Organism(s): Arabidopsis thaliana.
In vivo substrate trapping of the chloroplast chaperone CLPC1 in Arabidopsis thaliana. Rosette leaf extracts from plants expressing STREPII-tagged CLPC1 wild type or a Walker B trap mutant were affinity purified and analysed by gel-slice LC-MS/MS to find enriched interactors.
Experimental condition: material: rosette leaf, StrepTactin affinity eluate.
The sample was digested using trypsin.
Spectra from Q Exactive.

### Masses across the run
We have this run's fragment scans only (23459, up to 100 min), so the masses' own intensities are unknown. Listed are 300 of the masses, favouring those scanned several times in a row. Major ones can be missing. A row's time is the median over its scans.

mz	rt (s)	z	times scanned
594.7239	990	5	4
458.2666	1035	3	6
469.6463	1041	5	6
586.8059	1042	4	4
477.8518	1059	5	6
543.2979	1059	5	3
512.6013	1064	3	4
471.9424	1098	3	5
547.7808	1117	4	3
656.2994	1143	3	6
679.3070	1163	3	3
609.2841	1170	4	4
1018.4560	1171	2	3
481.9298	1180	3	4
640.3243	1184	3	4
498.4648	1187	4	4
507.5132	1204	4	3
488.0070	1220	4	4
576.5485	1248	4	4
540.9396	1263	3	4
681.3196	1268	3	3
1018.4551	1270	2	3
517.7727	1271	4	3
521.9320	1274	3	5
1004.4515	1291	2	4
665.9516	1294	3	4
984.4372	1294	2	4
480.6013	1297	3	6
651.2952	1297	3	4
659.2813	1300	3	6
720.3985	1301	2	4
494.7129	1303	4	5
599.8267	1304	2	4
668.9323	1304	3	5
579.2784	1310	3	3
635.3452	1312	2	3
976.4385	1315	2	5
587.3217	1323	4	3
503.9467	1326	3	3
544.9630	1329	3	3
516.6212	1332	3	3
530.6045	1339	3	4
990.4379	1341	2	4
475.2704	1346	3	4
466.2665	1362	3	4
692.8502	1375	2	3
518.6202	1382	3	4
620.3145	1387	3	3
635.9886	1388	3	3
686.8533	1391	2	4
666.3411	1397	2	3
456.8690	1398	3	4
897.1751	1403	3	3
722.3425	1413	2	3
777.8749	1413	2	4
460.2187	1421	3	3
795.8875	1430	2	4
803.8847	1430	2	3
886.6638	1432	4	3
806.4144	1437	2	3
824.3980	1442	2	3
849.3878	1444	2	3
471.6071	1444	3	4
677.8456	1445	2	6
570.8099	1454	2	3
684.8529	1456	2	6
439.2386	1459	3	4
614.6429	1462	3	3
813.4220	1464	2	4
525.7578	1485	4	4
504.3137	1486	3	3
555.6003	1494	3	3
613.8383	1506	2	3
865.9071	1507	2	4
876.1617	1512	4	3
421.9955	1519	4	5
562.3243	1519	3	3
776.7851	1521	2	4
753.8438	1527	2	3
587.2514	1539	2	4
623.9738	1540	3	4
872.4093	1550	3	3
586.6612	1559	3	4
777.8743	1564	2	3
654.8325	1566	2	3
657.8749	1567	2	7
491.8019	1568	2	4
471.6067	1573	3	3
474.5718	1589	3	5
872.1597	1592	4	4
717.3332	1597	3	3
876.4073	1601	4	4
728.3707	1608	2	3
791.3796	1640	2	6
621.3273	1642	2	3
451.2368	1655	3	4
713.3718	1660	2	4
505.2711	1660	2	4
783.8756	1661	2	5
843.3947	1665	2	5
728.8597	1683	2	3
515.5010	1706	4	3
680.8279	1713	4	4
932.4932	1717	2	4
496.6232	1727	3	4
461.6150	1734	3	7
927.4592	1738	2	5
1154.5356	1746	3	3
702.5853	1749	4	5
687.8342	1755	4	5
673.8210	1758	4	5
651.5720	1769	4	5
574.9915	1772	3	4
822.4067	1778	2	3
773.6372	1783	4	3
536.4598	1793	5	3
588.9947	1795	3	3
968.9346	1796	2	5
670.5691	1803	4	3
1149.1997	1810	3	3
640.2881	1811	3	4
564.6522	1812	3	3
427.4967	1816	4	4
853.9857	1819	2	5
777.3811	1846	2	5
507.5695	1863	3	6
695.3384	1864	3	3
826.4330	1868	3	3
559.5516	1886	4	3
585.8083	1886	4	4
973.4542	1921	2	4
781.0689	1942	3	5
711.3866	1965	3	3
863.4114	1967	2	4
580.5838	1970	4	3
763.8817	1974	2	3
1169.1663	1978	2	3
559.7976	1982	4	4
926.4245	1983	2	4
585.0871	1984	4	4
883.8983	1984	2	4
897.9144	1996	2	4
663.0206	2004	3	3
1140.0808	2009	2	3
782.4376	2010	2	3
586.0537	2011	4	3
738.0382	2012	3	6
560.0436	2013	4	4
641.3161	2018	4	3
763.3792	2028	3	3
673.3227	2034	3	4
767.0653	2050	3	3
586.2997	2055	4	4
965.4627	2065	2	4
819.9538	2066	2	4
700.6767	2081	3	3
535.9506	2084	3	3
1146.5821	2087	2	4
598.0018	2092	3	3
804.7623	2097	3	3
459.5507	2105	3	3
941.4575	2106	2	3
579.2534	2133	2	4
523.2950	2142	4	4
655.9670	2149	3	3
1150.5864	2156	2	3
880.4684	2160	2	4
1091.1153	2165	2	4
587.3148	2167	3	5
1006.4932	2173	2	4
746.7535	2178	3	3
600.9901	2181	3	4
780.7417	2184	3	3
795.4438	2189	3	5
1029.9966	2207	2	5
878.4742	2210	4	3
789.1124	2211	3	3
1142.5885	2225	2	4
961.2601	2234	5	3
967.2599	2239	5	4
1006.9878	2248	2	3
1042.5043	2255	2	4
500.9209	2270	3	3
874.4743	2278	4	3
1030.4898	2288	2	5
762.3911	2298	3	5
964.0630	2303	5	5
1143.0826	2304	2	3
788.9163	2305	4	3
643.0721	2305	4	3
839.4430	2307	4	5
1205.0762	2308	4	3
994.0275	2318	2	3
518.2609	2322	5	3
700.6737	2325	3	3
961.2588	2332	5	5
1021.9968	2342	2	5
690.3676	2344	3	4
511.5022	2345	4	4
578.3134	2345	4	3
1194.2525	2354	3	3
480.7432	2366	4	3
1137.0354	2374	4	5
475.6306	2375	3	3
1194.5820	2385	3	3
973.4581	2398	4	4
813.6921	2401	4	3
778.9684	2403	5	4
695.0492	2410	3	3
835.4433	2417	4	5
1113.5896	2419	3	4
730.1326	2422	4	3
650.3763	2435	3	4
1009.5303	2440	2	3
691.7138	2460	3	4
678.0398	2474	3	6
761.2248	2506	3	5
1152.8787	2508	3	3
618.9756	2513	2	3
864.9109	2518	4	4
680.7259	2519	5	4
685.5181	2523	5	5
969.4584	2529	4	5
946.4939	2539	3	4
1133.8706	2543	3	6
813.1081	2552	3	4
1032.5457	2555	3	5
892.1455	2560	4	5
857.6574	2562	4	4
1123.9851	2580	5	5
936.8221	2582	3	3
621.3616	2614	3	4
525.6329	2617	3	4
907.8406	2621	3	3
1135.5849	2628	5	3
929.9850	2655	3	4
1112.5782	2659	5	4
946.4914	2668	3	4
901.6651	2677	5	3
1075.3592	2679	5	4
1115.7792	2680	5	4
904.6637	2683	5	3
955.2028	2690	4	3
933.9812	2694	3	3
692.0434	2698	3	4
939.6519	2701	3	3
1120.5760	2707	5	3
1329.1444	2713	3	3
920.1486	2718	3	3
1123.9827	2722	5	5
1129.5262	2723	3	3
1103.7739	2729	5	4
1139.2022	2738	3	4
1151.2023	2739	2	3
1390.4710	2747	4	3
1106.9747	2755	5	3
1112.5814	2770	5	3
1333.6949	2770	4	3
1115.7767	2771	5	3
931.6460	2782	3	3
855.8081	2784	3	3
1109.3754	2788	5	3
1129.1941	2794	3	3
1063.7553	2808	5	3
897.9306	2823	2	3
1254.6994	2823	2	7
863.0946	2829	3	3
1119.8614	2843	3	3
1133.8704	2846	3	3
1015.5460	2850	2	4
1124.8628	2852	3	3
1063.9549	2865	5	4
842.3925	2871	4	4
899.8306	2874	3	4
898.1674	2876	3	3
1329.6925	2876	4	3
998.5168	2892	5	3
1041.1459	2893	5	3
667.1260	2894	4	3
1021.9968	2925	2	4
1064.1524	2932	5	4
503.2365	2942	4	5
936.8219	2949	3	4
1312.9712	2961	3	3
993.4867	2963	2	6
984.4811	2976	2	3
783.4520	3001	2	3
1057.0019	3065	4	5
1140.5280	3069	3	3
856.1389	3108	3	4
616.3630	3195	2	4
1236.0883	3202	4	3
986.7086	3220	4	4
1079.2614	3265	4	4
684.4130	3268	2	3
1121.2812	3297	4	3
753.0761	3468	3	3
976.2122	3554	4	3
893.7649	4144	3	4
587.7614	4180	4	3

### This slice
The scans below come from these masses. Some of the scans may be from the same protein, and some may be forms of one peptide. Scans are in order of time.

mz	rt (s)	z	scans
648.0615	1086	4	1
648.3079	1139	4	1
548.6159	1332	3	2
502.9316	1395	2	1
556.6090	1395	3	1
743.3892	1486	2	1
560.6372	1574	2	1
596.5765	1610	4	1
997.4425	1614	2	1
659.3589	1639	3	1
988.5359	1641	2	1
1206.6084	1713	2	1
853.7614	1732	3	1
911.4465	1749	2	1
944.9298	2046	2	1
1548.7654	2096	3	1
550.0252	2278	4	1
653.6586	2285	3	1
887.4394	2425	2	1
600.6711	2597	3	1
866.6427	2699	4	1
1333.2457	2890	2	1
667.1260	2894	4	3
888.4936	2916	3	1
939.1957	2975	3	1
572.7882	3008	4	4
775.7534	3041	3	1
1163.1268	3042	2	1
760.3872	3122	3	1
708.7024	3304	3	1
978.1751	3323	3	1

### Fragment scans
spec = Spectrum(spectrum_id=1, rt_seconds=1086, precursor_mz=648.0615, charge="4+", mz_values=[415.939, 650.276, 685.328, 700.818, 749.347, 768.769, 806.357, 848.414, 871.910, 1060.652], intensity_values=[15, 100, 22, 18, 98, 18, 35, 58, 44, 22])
Identified fragments: y6 = 650.276 | y7 = 749.347 | y8 = 848.414 | b6 = 685.328 | b16-NH3^2+ = 806.357
Likeliest peptide: RGDEQVKEESGANNGGLVVSGDESR
Confidence in the match: low
Lower-ranked matches: none
From: DNA gyrase subunit A, chloroplastic/mitochondrial (GYRA, Q9CAF6), if the peptide is right

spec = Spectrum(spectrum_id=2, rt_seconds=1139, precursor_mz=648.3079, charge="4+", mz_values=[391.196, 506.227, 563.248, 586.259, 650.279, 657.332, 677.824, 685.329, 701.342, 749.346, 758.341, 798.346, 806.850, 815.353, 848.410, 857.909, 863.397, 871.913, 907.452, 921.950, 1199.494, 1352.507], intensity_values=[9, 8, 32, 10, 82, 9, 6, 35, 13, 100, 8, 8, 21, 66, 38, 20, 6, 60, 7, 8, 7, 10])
Identified fragments: y3 = 391.196 | y4 = 506.227 | y5 = 563.248 | y6 = 650.279 | y7 = 749.346 | y8 = 848.410 | b5 = 586.259 | b6 = 685.329 | b14^2+ = 758.341 | b16^2+ = 815.353 | b17^2+ = 871.913 | b16-NH3^2+ = 806.850 | b17-NH3^2+ = 863.397 | a6 = 657.332
Likeliest peptide: RGDEQVKEESGANN[Deamidated]GGLVVSGDESR
Confidence in the match: moderate
Lower-ranked matches: RGDEQVKEESGAN[Deamidated]NGGLVVSGDESR - very low
From: DNA gyrase subunit A, chloroplastic/mitochondrial (GYRA, Q9CAF6)

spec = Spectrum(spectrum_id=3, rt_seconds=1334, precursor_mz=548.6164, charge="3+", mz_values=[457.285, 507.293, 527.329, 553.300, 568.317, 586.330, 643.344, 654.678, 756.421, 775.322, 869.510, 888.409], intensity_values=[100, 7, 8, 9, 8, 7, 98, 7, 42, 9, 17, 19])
Identified fragments: y5 = 457.285 | y6 = 586.330 | y7 = 643.344 | y8 = 756.421 | y9 = 869.510 | b7 = 775.322 | b8 = 888.409 | y6-H2O = 568.317
Likeliest peptide: M[Oxidation]TESNPVIIGEPGVGK
Confidence in the match: high
Lower-ranked matches: none
From: HSP100/ClpB, putative (At2g25030, Q9SK30)

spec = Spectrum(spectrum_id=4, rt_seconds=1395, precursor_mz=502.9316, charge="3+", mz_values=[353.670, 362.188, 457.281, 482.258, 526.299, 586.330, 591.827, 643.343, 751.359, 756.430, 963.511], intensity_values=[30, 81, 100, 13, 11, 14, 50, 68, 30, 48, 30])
Identified fragments: y8 = 751.359 | b7 = 643.343 | b8 = 756.430
Likeliest peptide: NALASVSLGKSSSQSA
Confidence in the match: low
Lower-ranked matches: none
From: 5'-adenylylsulfate reductase-like 7 (APRL7, Q84JN1), if the peptide is right

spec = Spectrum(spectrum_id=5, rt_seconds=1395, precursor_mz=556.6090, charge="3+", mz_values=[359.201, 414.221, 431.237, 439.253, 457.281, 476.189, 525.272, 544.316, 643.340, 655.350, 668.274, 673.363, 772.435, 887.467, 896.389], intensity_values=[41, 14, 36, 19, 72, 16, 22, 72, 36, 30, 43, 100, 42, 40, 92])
Identified fragments: y3 = 431.237 | y4 = 544.316 | y5 = 673.363 | y6 = 772.435 | y7 = 887.467 | b5 = 668.274 | b7 = 896.389 | y5-H2O = 655.350
Likeliest peptide: KYESC[Carbamidomethyl]IDVEIQQR
Confidence in the match: very high
Lower-ranked matches: none
From: AP-2 complex subunit alpha-1 (ALPHA-ADR, Q8LPL6) (or a close relative)

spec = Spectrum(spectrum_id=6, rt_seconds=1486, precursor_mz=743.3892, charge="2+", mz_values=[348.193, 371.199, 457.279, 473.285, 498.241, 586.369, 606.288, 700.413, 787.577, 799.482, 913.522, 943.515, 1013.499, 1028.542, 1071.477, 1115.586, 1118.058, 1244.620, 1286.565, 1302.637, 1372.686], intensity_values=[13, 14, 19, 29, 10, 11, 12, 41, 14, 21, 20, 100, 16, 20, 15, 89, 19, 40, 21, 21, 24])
Identified fragments: y5 = 473.285 | y6 = 586.369 | y7 = 700.413 | y8 = 799.482 | y9 = 913.522 | y11 = 1115.586 | y12 = 1244.620 | y14 = 1372.686 | b10 = 1013.499
Likeliest peptide: LGAESDNVNIAVGAR
Confidence in the match: very high
Lower-ranked matches: none
From: Ribulose bisphosphate carboxylase/oxygenase activase, chloroplastic (At1g73110, A0A5S9WTY3)

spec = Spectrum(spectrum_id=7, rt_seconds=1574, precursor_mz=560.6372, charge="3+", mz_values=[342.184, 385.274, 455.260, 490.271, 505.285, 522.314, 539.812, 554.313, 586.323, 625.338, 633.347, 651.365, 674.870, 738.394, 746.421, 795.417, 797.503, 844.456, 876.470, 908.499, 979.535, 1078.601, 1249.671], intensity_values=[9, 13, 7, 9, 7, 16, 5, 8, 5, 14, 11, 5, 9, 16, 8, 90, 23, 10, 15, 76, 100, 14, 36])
Identified fragments: y4 = 522.314 | y5 = 651.365 | y6 = 738.394 | y7 = 795.417 | y8 = 908.499 | y9 = 979.535 | y9^2+ = 490.271 | y10 = 1078.601 | y10^2+ = 539.812 | y12 = 1249.671 | y12^2+ = 625.338 | y13^2+ = 674.870 | y4-NH3 = 505.285 | y5-H2O = 633.347
Likeliest peptide: TVMVGNVALGSEHPIR
Confidence in the match: very high
Lower-ranked matches: none
From: 4-hydroxy-3-methylbut-2-en-1-yl diphosphate synthase (ferredoxin), chloroplastic (ISPG, F4K0E8)

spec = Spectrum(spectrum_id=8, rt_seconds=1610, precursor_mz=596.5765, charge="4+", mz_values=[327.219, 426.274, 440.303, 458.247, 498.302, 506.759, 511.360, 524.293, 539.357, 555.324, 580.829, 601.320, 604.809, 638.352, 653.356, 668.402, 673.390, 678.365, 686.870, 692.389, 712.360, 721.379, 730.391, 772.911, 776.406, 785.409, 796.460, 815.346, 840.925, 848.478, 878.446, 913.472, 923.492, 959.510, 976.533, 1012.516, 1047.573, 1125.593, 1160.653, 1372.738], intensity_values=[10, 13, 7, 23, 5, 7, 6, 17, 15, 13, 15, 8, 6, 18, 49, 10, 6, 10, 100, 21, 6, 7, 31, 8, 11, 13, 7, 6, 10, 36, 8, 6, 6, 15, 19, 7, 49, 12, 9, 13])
Identified fragments: y4 = 498.302 | y5 = 555.324 | y6 = 692.389 | y8 = 848.478 | y9 = 976.533 | y10 = 1047.573 | y10^2+ = 524.293 | y11 = 1160.653 | y11^2+ = 580.829 | y12^2+ = 638.352 | y13 = 1372.738 | y13^2+ = 686.870 | y13^3+ = 458.247 | y14^2+ = 730.391 | b4 = 426.274 | b5 = 539.357 | b6 = 668.402 | b7 = 796.460 | y9-NH3 = 959.510 | y13-NH3^2+ = 678.365 | y14-H2O^2+ = 721.379 | y15-H2O^2+ = 785.409 | a5 = 511.360
Likeliest peptide: VLVNIEQQSPDIAQGVHGHLTK
Confidence in the match: very high
Lower-ranked matches: none
From: S-adenosylmethionine synthase 4 (METK4, Q9LUT2) (or a close relative)

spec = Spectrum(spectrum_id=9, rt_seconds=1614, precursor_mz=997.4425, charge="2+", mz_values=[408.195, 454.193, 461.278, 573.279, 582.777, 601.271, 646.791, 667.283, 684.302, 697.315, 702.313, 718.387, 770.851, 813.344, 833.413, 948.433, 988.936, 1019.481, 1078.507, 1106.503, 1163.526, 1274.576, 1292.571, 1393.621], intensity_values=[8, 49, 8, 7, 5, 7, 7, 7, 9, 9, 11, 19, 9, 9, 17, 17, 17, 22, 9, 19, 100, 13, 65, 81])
Identified fragments: y4 = 461.278 | y6 = 718.387 | y7 = 833.413 | y8 = 948.433 | y9 = 1019.481 | y10 = 1106.503 | y11 = 1163.526 | y12 = 1292.571 | y12^2+ = 646.791 | y13 = 1393.621 | y13^2+ = 697.315 | y14^2+ = 770.851 | b4 = 454.193 | b5 = 601.271 | b6 = 702.313 | y12-H2O = 1274.576 | b6-H2O = 684.302 | b7-H2O = 813.344 | parent-NH3^2+ = 988.936
Likeliest peptide: [Gln->pyro-Glu]-QLNDFTEGSADDEQSAKR
Confidence in the match: very high
Lower-ranked matches: none
From: TSK-associating protein 1 (TSA1, F4ICX9)

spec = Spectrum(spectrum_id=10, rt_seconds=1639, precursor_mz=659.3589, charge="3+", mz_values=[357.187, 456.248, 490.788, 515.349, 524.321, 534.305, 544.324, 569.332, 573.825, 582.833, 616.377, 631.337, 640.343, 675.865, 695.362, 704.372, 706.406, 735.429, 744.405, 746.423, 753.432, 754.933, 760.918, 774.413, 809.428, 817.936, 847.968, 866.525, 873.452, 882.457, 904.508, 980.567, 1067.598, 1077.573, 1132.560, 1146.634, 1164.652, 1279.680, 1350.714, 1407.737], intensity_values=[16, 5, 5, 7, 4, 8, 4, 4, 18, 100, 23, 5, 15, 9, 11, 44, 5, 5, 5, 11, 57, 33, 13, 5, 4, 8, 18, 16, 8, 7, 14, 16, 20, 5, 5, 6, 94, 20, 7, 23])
Identified fragments: y5 = 616.377 | y6 = 753.432 | y7 = 866.525 | y8 = 980.567 | y8^2+ = 490.788 | y9 = 1067.598 | y9^2+ = 534.305 | y10 = 1164.652 | y10^2+ = 582.833 | y11 = 1279.680 | y11^2+ = 640.343 | y12 = 1350.714 | y12^2+ = 675.865 | y13 = 1407.737 | y13^2+ = 704.372 | y14^2+ = 760.918 | y15^2+ = 817.936 | y16^2+ = 882.457 | b4 = 456.248 | b5 = 569.332 | y6-H2O = 735.429 | y10-H2O = 1146.634 | y10-H2O^2+ = 573.825 | y11-H2O^2+ = 631.337 | y13-H2O^2+ = 695.362 | y15-NH3^2+ = 809.428 | y16-H2O^2+ = 873.452
Likeliest peptide: VLENLGADPSNIHTQVIR
Confidence in the match: moderate
Lower-ranked matches: none

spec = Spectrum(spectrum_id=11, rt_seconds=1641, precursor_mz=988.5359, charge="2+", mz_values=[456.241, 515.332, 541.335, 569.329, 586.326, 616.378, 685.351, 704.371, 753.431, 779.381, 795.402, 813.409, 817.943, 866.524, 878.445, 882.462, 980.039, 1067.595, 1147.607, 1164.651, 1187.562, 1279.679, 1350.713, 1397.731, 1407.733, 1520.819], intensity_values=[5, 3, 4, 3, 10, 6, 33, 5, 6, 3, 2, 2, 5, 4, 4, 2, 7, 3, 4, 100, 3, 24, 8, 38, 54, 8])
Identified fragments: y4 = 515.332 | y5 = 616.378 | y6 = 753.431 | y7 = 866.524 | y9 = 1067.595 | y10 = 1164.651 | y11 = 1279.679 | y12 = 1350.713 | y13 = 1407.733 | y13^2+ = 704.371 | y14 = 1520.819 | y15^2+ = 817.943 | y16^2+ = 882.462 | b4 = 456.241 | b5 = 569.329 | b15^2+ = 795.402 | a5 = 541.335
Likeliest peptide: VLENLGADPSNIHTQVIR
Confidence in the match: moderate
Lower-ranked matches: none

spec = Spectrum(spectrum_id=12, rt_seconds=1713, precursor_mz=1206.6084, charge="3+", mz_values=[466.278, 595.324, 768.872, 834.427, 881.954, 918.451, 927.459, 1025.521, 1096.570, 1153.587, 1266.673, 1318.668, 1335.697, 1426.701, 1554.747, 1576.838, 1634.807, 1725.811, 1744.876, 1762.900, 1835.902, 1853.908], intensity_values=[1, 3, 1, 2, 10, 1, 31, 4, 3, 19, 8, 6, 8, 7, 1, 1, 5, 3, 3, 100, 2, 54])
Identified fragments: no ion series assigned
Likeliest peptide: no reliable match

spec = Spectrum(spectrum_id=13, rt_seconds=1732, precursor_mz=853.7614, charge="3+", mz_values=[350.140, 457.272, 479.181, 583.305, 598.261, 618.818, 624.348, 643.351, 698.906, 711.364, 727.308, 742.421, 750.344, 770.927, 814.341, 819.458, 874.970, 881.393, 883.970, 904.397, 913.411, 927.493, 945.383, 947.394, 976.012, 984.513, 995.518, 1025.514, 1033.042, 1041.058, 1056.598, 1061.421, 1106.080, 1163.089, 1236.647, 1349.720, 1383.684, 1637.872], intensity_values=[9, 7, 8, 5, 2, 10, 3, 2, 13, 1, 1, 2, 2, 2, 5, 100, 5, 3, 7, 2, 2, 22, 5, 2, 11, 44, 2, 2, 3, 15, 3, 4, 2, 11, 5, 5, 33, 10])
Identified fragments: y12 = 1056.598 | y15^2+ = 698.906 | y16^2+ = 742.421 | y17^2+ = 770.927 | y18 = 1637.872 | y18^2+ = 819.458 | y19^2+ = 883.970 | y20^2+ = 927.493 | y21^2+ = 984.513 | y22^2+ = 1041.058 | y24^2+ = 1163.089 | b3 = 350.140 | b4 = 479.181 | y19-H2O^2+ = 874.970 | y21-NH3^2+ = 976.012
Likeliest peptide: SFDELNSEPGSPSRPGTSIGAAIAAK
Confidence in the match: high
Lower-ranked matches: none
From: Non-lysosomal glucosylceramidase (C24_LOCUS17486, A0A5S9XRL0)

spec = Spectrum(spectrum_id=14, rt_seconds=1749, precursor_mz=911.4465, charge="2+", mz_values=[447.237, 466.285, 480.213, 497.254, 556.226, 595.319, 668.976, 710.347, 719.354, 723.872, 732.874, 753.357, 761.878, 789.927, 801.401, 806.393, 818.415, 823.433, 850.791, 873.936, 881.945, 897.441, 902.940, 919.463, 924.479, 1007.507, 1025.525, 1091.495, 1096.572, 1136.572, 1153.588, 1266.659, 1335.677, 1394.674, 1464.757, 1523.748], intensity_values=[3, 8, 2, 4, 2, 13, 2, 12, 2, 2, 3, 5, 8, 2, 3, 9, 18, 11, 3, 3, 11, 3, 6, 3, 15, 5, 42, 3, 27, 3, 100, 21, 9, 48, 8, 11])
Identified fragments: no ion series assigned
Likeliest peptide: none found

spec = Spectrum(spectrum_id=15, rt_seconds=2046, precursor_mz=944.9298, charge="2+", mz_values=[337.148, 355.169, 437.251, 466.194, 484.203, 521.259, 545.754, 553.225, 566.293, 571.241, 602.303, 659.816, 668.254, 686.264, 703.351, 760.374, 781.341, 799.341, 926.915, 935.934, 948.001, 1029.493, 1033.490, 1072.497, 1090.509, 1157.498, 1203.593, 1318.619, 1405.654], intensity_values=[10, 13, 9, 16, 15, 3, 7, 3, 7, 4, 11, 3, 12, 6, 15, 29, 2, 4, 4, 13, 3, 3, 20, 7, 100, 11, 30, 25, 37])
Identified fragments: y3 = 437.251 | y4 = 566.293 | y5 = 703.351 | y6 = 760.374 | y8 = 1033.490 | y9 = 1090.509 | y9^2+ = 545.754 | y10 = 1203.593 | y10^2+ = 602.303 | y11 = 1318.619 | y11^2+ = 659.816 | y12 = 1405.654 | b5 = 484.203 | b6 = 571.241 | b7 = 686.264 | b8 = 799.341 | y9-H2O = 1072.497 | b4-H2O = 337.148 | b5-H2O = 466.194 | b6-H2O = 553.225 | b7-H2O = 668.254 | b8-H2O = 781.341 | parent-H2O^2+ = 935.934
Likeliest peptide: LN[Ammonia-loss]GSESDIGSWGHEYVR
Confidence in the match: moderate
Lower-ranked matches: none
From: 26S proteasome non-ATPase regulatory subunit 2 homolog B (RPN1B, Q6XJG8), if the peptide is right

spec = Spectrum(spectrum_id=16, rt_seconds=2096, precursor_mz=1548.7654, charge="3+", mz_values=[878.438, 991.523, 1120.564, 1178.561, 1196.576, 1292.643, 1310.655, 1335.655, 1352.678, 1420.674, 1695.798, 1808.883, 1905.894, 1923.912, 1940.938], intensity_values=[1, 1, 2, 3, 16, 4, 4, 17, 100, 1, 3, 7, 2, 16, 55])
Identified fragments: no ion series assigned
Likeliest peptide: no confident match

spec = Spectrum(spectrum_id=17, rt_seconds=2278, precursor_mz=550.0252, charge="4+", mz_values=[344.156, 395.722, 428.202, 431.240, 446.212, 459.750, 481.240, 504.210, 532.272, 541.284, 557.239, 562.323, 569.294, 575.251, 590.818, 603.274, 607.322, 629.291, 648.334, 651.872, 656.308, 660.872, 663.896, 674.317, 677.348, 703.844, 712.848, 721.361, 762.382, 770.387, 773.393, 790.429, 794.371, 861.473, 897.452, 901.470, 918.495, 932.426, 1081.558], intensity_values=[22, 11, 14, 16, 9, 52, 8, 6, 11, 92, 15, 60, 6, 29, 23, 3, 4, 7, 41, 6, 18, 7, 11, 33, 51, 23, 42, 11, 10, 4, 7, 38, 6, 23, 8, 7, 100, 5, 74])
Identified fragments: y4 = 562.323 | y5 = 677.348 | y6 = 790.429 | y6^2+ = 395.722 | y7 = 861.473 | y7^2+ = 431.240 | y8 = 918.495 | y8^2+ = 459.750 | y9 = 1081.558 | y9^2+ = 541.284 | y10^2+ = 590.818 | y11^2+ = 648.334 | y12^2+ = 712.848 | y13^2+ = 762.382 | b4 = 446.212 | b5 = 575.251 | b6 = 674.317 | b7 = 773.393 | y8-NH3 = 901.470 | y9-H2O^2+ = 532.272 | y12-H2O^2+ = 703.844 | b4-H2O = 428.202 | b5-H2O = 557.239 | b6-H2O = 656.308
Likeliest peptide: AC[Propionamide]TVEVVEDVYGAIDHIHR
Confidence in the match: moderate
Lower-ranked matches: none
From: Delta-1-pyrroline-5-carboxylate synthase A (P5CSA, P54887), if the peptide is right

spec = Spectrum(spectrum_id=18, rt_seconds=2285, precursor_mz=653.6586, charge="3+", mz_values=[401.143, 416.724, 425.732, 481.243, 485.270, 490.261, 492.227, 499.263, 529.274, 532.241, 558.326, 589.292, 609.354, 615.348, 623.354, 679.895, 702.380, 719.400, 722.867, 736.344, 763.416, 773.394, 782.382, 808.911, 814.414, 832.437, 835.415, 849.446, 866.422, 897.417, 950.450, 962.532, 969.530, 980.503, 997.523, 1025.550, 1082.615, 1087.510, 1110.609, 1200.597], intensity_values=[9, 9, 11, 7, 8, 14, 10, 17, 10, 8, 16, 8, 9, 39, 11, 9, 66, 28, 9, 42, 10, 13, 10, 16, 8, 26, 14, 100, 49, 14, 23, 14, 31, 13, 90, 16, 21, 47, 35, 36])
Identified fragments: y4 = 492.227 | y6 = 736.344 | y7 = 835.415 | y8 = 950.450 | y9 = 1087.510 | y10 = 1200.597 | y12^2+ = 722.867 | y13^2+ = 773.394 | y14^2+ = 808.911 | y15^2+ = 866.422
Likeliest peptide: NIDATMILHDVPFTEDK
Confidence in the match: very high
Lower-ranked matches: none
From: 4-hydroxy-3-methylbut-2-en-1-yl diphosphate synthase (ferredoxin), chloroplastic (ISPG, F4K0E8)

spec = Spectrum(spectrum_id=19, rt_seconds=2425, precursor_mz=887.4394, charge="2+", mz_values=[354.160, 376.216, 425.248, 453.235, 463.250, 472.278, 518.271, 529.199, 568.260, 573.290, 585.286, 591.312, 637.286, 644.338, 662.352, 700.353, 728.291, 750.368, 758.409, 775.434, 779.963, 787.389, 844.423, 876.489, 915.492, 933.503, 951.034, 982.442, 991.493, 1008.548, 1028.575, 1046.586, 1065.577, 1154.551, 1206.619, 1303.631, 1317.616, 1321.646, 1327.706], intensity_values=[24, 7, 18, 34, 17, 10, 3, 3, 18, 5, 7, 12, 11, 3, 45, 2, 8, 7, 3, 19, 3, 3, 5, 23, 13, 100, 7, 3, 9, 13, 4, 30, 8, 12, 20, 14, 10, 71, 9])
Identified fragments: y4 = 376.216 | y5 = 463.250 | y6 = 591.312 | y7 = 662.352 | y8 = 775.434 | y9 = 876.489 | y10 = 933.503 | y11 = 1046.586 | y12 = 1206.619 | y13 = 1321.646 | b3 = 354.160 | b4 = 453.235 | b5 = 568.260 | b6 = 728.291 | y6-H2O = 573.290 | y7-H2O = 644.338 | y8-NH3 = 758.409 | y10-H2O = 915.492 | y11-H2O = 1028.575 | y13-H2O = 1303.631
Likeliest peptide: [Gln->pyro-Glu]-QELVDC[Carbamidomethyl]LGTIAQSGTAK
Confidence in the match: very high
Lower-ranked matches: none
From: Heat shock protein 90-6, mitochondrial (HSP90-6, F4JFN3)

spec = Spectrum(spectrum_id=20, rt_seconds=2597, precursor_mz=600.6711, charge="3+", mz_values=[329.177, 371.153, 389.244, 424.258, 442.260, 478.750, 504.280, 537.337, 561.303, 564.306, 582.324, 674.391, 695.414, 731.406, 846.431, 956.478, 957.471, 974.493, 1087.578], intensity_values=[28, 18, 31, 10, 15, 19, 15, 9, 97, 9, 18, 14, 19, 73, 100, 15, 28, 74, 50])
Identified fragments: y3 = 389.244 | y4 = 504.280 | y5 = 561.303 | y6 = 674.391 | y7 = 731.406 | y8 = 846.431 | y9 = 974.493 | y10 = 1087.578 | b4 = 329.177 | b5 = 442.260 | y9-H2O = 956.478 | y9-NH3 = 957.471 | y9-H2O^2+ = 478.750 | b5-H2O = 424.258 | b7-H2O = 582.324 | b8-H2O = 695.414
Likeliest peptide: SAIGIGTLLQDGLGDTIR
Confidence in the match: very high
Lower-ranked matches: none
From: 4-hydroxy-3-methylbut-2-en-1-yl diphosphate synthase (ferredoxin), chloroplastic (ISPG, F4K0E8)

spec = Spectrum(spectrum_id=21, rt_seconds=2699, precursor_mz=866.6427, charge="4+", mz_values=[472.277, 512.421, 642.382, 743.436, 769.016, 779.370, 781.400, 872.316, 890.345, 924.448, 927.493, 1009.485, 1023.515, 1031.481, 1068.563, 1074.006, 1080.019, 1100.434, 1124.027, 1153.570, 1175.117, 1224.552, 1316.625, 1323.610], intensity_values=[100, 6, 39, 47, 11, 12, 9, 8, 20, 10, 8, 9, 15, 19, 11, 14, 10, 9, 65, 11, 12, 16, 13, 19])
Identified fragments: no ion series assigned
Likeliest peptide: not identified

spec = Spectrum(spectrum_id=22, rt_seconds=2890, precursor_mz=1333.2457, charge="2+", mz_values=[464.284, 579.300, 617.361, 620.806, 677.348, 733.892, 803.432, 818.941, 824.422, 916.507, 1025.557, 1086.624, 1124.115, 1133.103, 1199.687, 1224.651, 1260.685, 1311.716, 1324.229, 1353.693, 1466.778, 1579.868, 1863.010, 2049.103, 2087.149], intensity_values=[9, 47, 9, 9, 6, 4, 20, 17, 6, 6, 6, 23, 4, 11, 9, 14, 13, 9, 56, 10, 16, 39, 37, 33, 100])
Identified fragments: b11 = 1224.651 | b12 = 1353.693 | b13 = 1466.778 | b14 = 1579.868 | y20-NH3^2+ = 1086.624
Likeliest peptide: VDVYSFGVILMELLTGRKALDVAR
Confidence in the match: low
Lower-ranked matches: none
From: Receptor-like kinase TMK2 (TMK2, Q9FYK0), if the peptide is right

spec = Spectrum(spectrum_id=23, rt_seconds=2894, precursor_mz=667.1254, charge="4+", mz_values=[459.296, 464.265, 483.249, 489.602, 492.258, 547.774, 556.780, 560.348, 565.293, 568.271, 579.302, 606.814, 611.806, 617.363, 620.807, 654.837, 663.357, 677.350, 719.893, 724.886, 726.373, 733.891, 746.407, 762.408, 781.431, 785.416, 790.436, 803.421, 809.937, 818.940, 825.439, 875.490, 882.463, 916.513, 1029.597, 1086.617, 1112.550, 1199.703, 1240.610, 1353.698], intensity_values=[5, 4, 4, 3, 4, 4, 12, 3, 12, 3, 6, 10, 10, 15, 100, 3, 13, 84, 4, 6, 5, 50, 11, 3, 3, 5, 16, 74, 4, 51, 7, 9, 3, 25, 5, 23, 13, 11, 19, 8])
Identified fragments: y5 = 459.296 | y6 = 560.348 | y7 = 617.363 | y8 = 746.407 | y9 = 803.421 | y10 = 916.513 | y11 = 1029.597 | y12 = 1086.617 | y13 = 1199.703 | y9-H2O = 785.416 | b9-NH3^2+ = 483.249 | b10-NH3^2+ = 547.774 | b11-NH3^2+ = 611.806 | b13-NH3^2+ = 724.886 | b14-NH3^2+ = 781.431 | b15-NH3^2+ = 809.937
Likeliest peptide: RLGHNFVGTEQILLGLIGEGTGIAAK selected as M+1
Confidence in the match: high
Lower-ranked matches: none
From: Chaperone protein ClpC1, chloroplastic (CLPC1, Q9FI56) (or a close relative)

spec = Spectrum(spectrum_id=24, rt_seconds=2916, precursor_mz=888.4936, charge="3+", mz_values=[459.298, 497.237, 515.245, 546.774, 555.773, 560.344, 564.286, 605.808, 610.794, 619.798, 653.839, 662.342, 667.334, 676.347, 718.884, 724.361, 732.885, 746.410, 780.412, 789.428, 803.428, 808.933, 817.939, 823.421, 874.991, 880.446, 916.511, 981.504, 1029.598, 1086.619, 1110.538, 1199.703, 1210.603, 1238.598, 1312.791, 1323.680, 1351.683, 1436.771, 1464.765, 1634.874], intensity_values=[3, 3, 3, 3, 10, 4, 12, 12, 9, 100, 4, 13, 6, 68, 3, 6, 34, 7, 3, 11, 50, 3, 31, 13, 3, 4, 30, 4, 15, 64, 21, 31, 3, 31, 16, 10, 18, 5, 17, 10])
Identified fragments: y10 = 1199.703 | y11 = 1312.791 | b10 = 1238.598 | b10^2+ = 619.798 | b11 = 1351.683 | b11^2+ = 676.347 | b12 = 1464.765 | b12^2+ = 732.885 | y4-NH3 = 515.245 | b10-H2O^2+ = 610.794 | b11-H2O^2+ = 667.334 | b12-NH3^2+ = 724.361 | a10 = 1210.603 | a11 = 1323.680 | a12 = 1436.771
Likeliest peptide: RQ[Deamidated]QYSTLTQMIIQLLTVILEDR
Confidence in the match: very low
Lower-ranked matches: RQQ[Deamidated]YSTLTQMIIQLLTVILEDR - very low; RQ[Deamidated]QYSTLTQMIILQLTVILEDR - very low; RQQYSTLTQ[Deamidated]MIIQLLTVILEDR - very low
From: DDT domain-containing protein (AN1_LOCUS24027, A0A654G699), if the peptide is right

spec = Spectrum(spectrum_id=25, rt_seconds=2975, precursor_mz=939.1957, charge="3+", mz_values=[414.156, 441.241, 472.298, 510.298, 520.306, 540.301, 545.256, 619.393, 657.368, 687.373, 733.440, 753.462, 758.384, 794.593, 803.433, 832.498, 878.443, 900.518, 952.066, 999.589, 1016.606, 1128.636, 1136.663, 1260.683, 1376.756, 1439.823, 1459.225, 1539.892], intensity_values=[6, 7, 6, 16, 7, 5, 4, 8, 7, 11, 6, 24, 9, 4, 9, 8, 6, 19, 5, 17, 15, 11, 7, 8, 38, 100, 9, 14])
Identified fragments: y7 = 753.462 | y8 = 900.518 | y9 = 999.589 | y10 = 1128.636 | y13 = 1439.823 | b6 = 545.256 | b14 = 1376.756 | b5-H2O = 414.156 | b13-NH3 = 1260.683 | int. PTLEV = 540.301 | int. PTLEVF = 687.373
Likeliest peptide: SDASALNVGVLHLVPTLEVFPLLADPK
Confidence in the match: low
Lower-ranked matches: none
From: Pantothenate kinase 2 (PANK2, Q8L5Y9), if the peptide is right

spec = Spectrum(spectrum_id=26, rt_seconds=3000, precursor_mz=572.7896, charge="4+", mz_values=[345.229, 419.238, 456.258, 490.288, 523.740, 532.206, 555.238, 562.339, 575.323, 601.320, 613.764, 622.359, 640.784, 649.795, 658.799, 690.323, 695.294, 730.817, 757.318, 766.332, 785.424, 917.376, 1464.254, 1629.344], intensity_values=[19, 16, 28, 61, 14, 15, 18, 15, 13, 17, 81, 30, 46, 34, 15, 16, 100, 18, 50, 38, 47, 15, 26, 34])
Identified fragments: no ion series assigned
Likeliest peptide: not identified

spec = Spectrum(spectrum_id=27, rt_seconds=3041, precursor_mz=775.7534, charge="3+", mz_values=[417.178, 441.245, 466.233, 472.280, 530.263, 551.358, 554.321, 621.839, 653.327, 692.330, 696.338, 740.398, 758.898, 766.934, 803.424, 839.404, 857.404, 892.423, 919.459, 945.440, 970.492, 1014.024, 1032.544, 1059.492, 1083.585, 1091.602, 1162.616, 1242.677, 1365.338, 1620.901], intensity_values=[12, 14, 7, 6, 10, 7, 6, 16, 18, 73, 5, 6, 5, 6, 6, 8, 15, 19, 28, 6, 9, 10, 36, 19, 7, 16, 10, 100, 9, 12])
Identified fragments: y4 = 466.233 | y6 = 692.330 | y8 = 919.459 | y9 = 1032.544 | y11 = 1242.677 | y11^2+ = 621.839 | b3 = 417.178 | b4 = 530.263 | b7 = 857.404 | b8 = 970.492 | b9 = 1083.585 | b7-H2O = 839.404 | b10-H2O = 1162.616 | int. PIINI = 551.358 | int. PTEII = 554.321
Likeliest peptide: TEWLPTEIIPIINIPEFGDK
Confidence in the match: high
Lower-ranked matches: none
From: Leucine--tRNA ligase, cytoplasmic (At1g09620, F4I116)

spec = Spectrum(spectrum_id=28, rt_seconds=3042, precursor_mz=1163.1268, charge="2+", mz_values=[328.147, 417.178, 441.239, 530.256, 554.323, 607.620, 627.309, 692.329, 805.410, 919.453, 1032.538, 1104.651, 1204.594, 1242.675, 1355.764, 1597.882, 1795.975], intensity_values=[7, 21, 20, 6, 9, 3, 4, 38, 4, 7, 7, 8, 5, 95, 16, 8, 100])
The same neutral mass as scan 27, in a different charge state and at about the same time. Recurring here: scan 27's b3, b4, y6, y8, y9 and y11.
Identified fragments: y6 = 692.329 | y7 = 805.410 | y8 = 919.453 | y9 = 1032.538 | y11 = 1242.675 | y12 = 1355.764 | y14 = 1597.882 | y16 = 1795.975 | b3 = 417.178 | b4 = 530.256 | b5 = 627.309
Likeliest peptide: TEWLPTEIIPIINIPEFGDK
Confidence in the match: very high
Lower-ranked matches: none
From: Leucine--tRNA ligase, cytoplasmic (At1g09620, F4I116)

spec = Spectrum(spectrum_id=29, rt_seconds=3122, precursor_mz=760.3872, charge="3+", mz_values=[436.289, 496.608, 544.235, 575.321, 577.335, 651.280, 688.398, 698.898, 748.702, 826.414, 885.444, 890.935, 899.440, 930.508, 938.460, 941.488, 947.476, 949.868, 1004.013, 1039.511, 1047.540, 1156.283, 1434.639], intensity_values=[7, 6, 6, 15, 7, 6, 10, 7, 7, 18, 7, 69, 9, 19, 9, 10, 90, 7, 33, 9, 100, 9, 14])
Identified fragments: y14^2+ = 826.414 | y15^2+ = 890.935 | y16^2+ = 947.476 | y17^2+ = 1004.013 | y18^2+ = 1047.540
Likeliest peptide: GQSLLEEIEREFEAATESLK
Confidence in the match: high
Lower-ranked matches: none
From: TSK-associating protein 1 (TSA1, F4ICX9)

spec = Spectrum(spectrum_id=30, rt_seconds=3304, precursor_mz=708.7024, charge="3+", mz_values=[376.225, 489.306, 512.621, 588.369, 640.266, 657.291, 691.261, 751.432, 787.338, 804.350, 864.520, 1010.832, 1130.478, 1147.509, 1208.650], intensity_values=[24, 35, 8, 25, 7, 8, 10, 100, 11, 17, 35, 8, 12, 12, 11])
Identified fragments: y3 = 376.225 | y4 = 489.306 | y5 = 588.369 | y6 = 751.432 | y7 = 864.520 | b6 = 657.291 | b7 = 804.350 | b10 = 1147.509 | b6-NH3 = 640.266 | b7-NH3 = 787.338 | b10-NH3 = 1130.478
Likeliest peptide: DLEQNGFLDDLIYVLQTK
Confidence in the match: high
Lower-ranked matches: none
From: Delta-1-pyrroline-5-carboxylate synthase B (P5CSB, P54888)

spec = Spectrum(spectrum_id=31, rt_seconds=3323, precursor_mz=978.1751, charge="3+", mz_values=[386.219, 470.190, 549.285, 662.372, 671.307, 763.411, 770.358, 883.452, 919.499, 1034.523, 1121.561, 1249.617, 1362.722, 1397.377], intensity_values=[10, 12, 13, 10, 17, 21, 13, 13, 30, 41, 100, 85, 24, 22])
Identified fragments: y4 = 386.219 | y5 = 549.285 | y6 = 662.372 | y7 = 763.411 | y9 = 919.499 | y10 = 1034.523 | y11 = 1121.561 | y12 = 1249.617 | y13 = 1362.722 | b6 = 671.307 | b7 = 770.358 | b8 = 883.452
Likeliest peptide: DLEQNAVLNELIFALQSN[Deamidated]GVTLYGGPR
Confidence in the match: high
Lower-ranked matches: none
From: Delta-1-pyrroline-5-carboxylate synthase A (P5CSA, P54887)

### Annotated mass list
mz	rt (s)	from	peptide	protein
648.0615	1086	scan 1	RGDEQVKEESGANNGGLVVSGDESR (uncertain)	GYRA, if the peptide is right
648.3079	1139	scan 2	RGDEQVKEESGANN[Deamidated]GGLVVSGDESR (site uncertain)	GYRA
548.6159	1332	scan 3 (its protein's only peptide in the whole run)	M[Oxidation]TESNPVIIGEPGVGK	HSP100/ClpB, putative (Q9SK30) (rests on one peptide)
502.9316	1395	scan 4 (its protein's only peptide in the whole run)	NALASVSLGKSSSQSA (uncertain)	APRL7, if the peptide is right (rests on one peptide)
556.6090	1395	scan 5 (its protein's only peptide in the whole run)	KYESC[Carbamidomethyl]IDVEIQQR	ALPHA-ADR (or a close relative) (rests on one peptide)
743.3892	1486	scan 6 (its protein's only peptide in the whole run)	LGAESDNVNIAVGAR	Ribulose bisphosphate carboxylase/oxygenase activase, chloroplastic (A0A5S9WTY3) (rests on one peptide)
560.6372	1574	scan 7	TVMVGNVALGSEHPIR	ISPG
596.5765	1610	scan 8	VLVNIEQQSPDIAQGVHGHLTK	METK4 (or a close relative)
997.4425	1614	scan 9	[Gln->pyro-Glu]-QLNDFTEGSADDEQSAKR	TSA1
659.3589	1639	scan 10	VLENLGADPSNIHTQVIR (uncertain)	-
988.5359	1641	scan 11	VLENLGADPSNIHTQVIR (uncertain)	-
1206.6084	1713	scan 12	unknown	-
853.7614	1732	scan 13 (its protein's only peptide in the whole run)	SFDELNSEPGSPSRPGTSIGAAIAAK	Non-lysosomal glucosylceramidase (A0A5S9XRL0) (rests on one peptide)
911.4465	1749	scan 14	unknown	-
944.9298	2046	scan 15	LN[Ammonia-loss]GSESDIGSWGHEYVR (uncertain)	RPN1B, if the peptide is right
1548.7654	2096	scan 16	unknown	-
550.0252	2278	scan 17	AC[Propionamide]TVEVVEDVYGAIDHIHR (uncertain)	P5CSA, if the peptide is right
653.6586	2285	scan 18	NIDATMILHDVPFTEDK	ISPG
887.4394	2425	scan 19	[Gln->pyro-Glu]-QELVDC[Carbamidomethyl]LGTIAQSGTAK	HSP90-6
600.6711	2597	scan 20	SAIGIGTLLQDGLGDTIR	ISPG
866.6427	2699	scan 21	unknown	-
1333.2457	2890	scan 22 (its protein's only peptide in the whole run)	VDVYSFGVILMELLTGRKALDVAR (uncertain)	TMK2, if the peptide is right (rests on one peptide)
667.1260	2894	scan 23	RLGHNFVGTEQILLGLIGEGTGIAAK selected as M+1	CLPC1 (or a close relative)
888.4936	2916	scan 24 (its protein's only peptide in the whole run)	RQ[Deamidated]QYSTLTQMIIQLLTVILEDR (only a guess)	DDT domain-containing protein (A0A654G699), if the peptide is right (rests on one peptide)
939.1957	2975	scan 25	SDASALNVGVLHLVPTLEVFPLLADPK (uncertain)	PANK2, if the peptide is right
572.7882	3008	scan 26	unknown	-
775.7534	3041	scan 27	TEWLPTEIIPIINIPEFGDK	At1g09620
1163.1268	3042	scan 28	TEWLPTEIIPIINIPEFGDK	At1g09620
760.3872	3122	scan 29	GQSLLEEIEREFEAATESLK	TSA1
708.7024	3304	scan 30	DLEQNGFLDDLIYVLQTK	P5CSB
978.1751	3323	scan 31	DLEQNAVLNELIFALQSN[Deamidated]GVTLYGGPR	P5CSA

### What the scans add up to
- Scans 7, 18 and 20: 3 peptides of 4-hydroxy-3-methylbut-2-en-1-yl diphosphate synthase (ferredoxin), chloroplastic (ISPG, F4K0E8). These scans cover residues 89-104, 325-342 and 535-551 of its 741 residues.
- Scans 9 and 29: 2 peptides of TSK-associating protein 1 (TSA1, F4ICX9). These scans cover residues 297-316 and 355-372 of its 759 residues.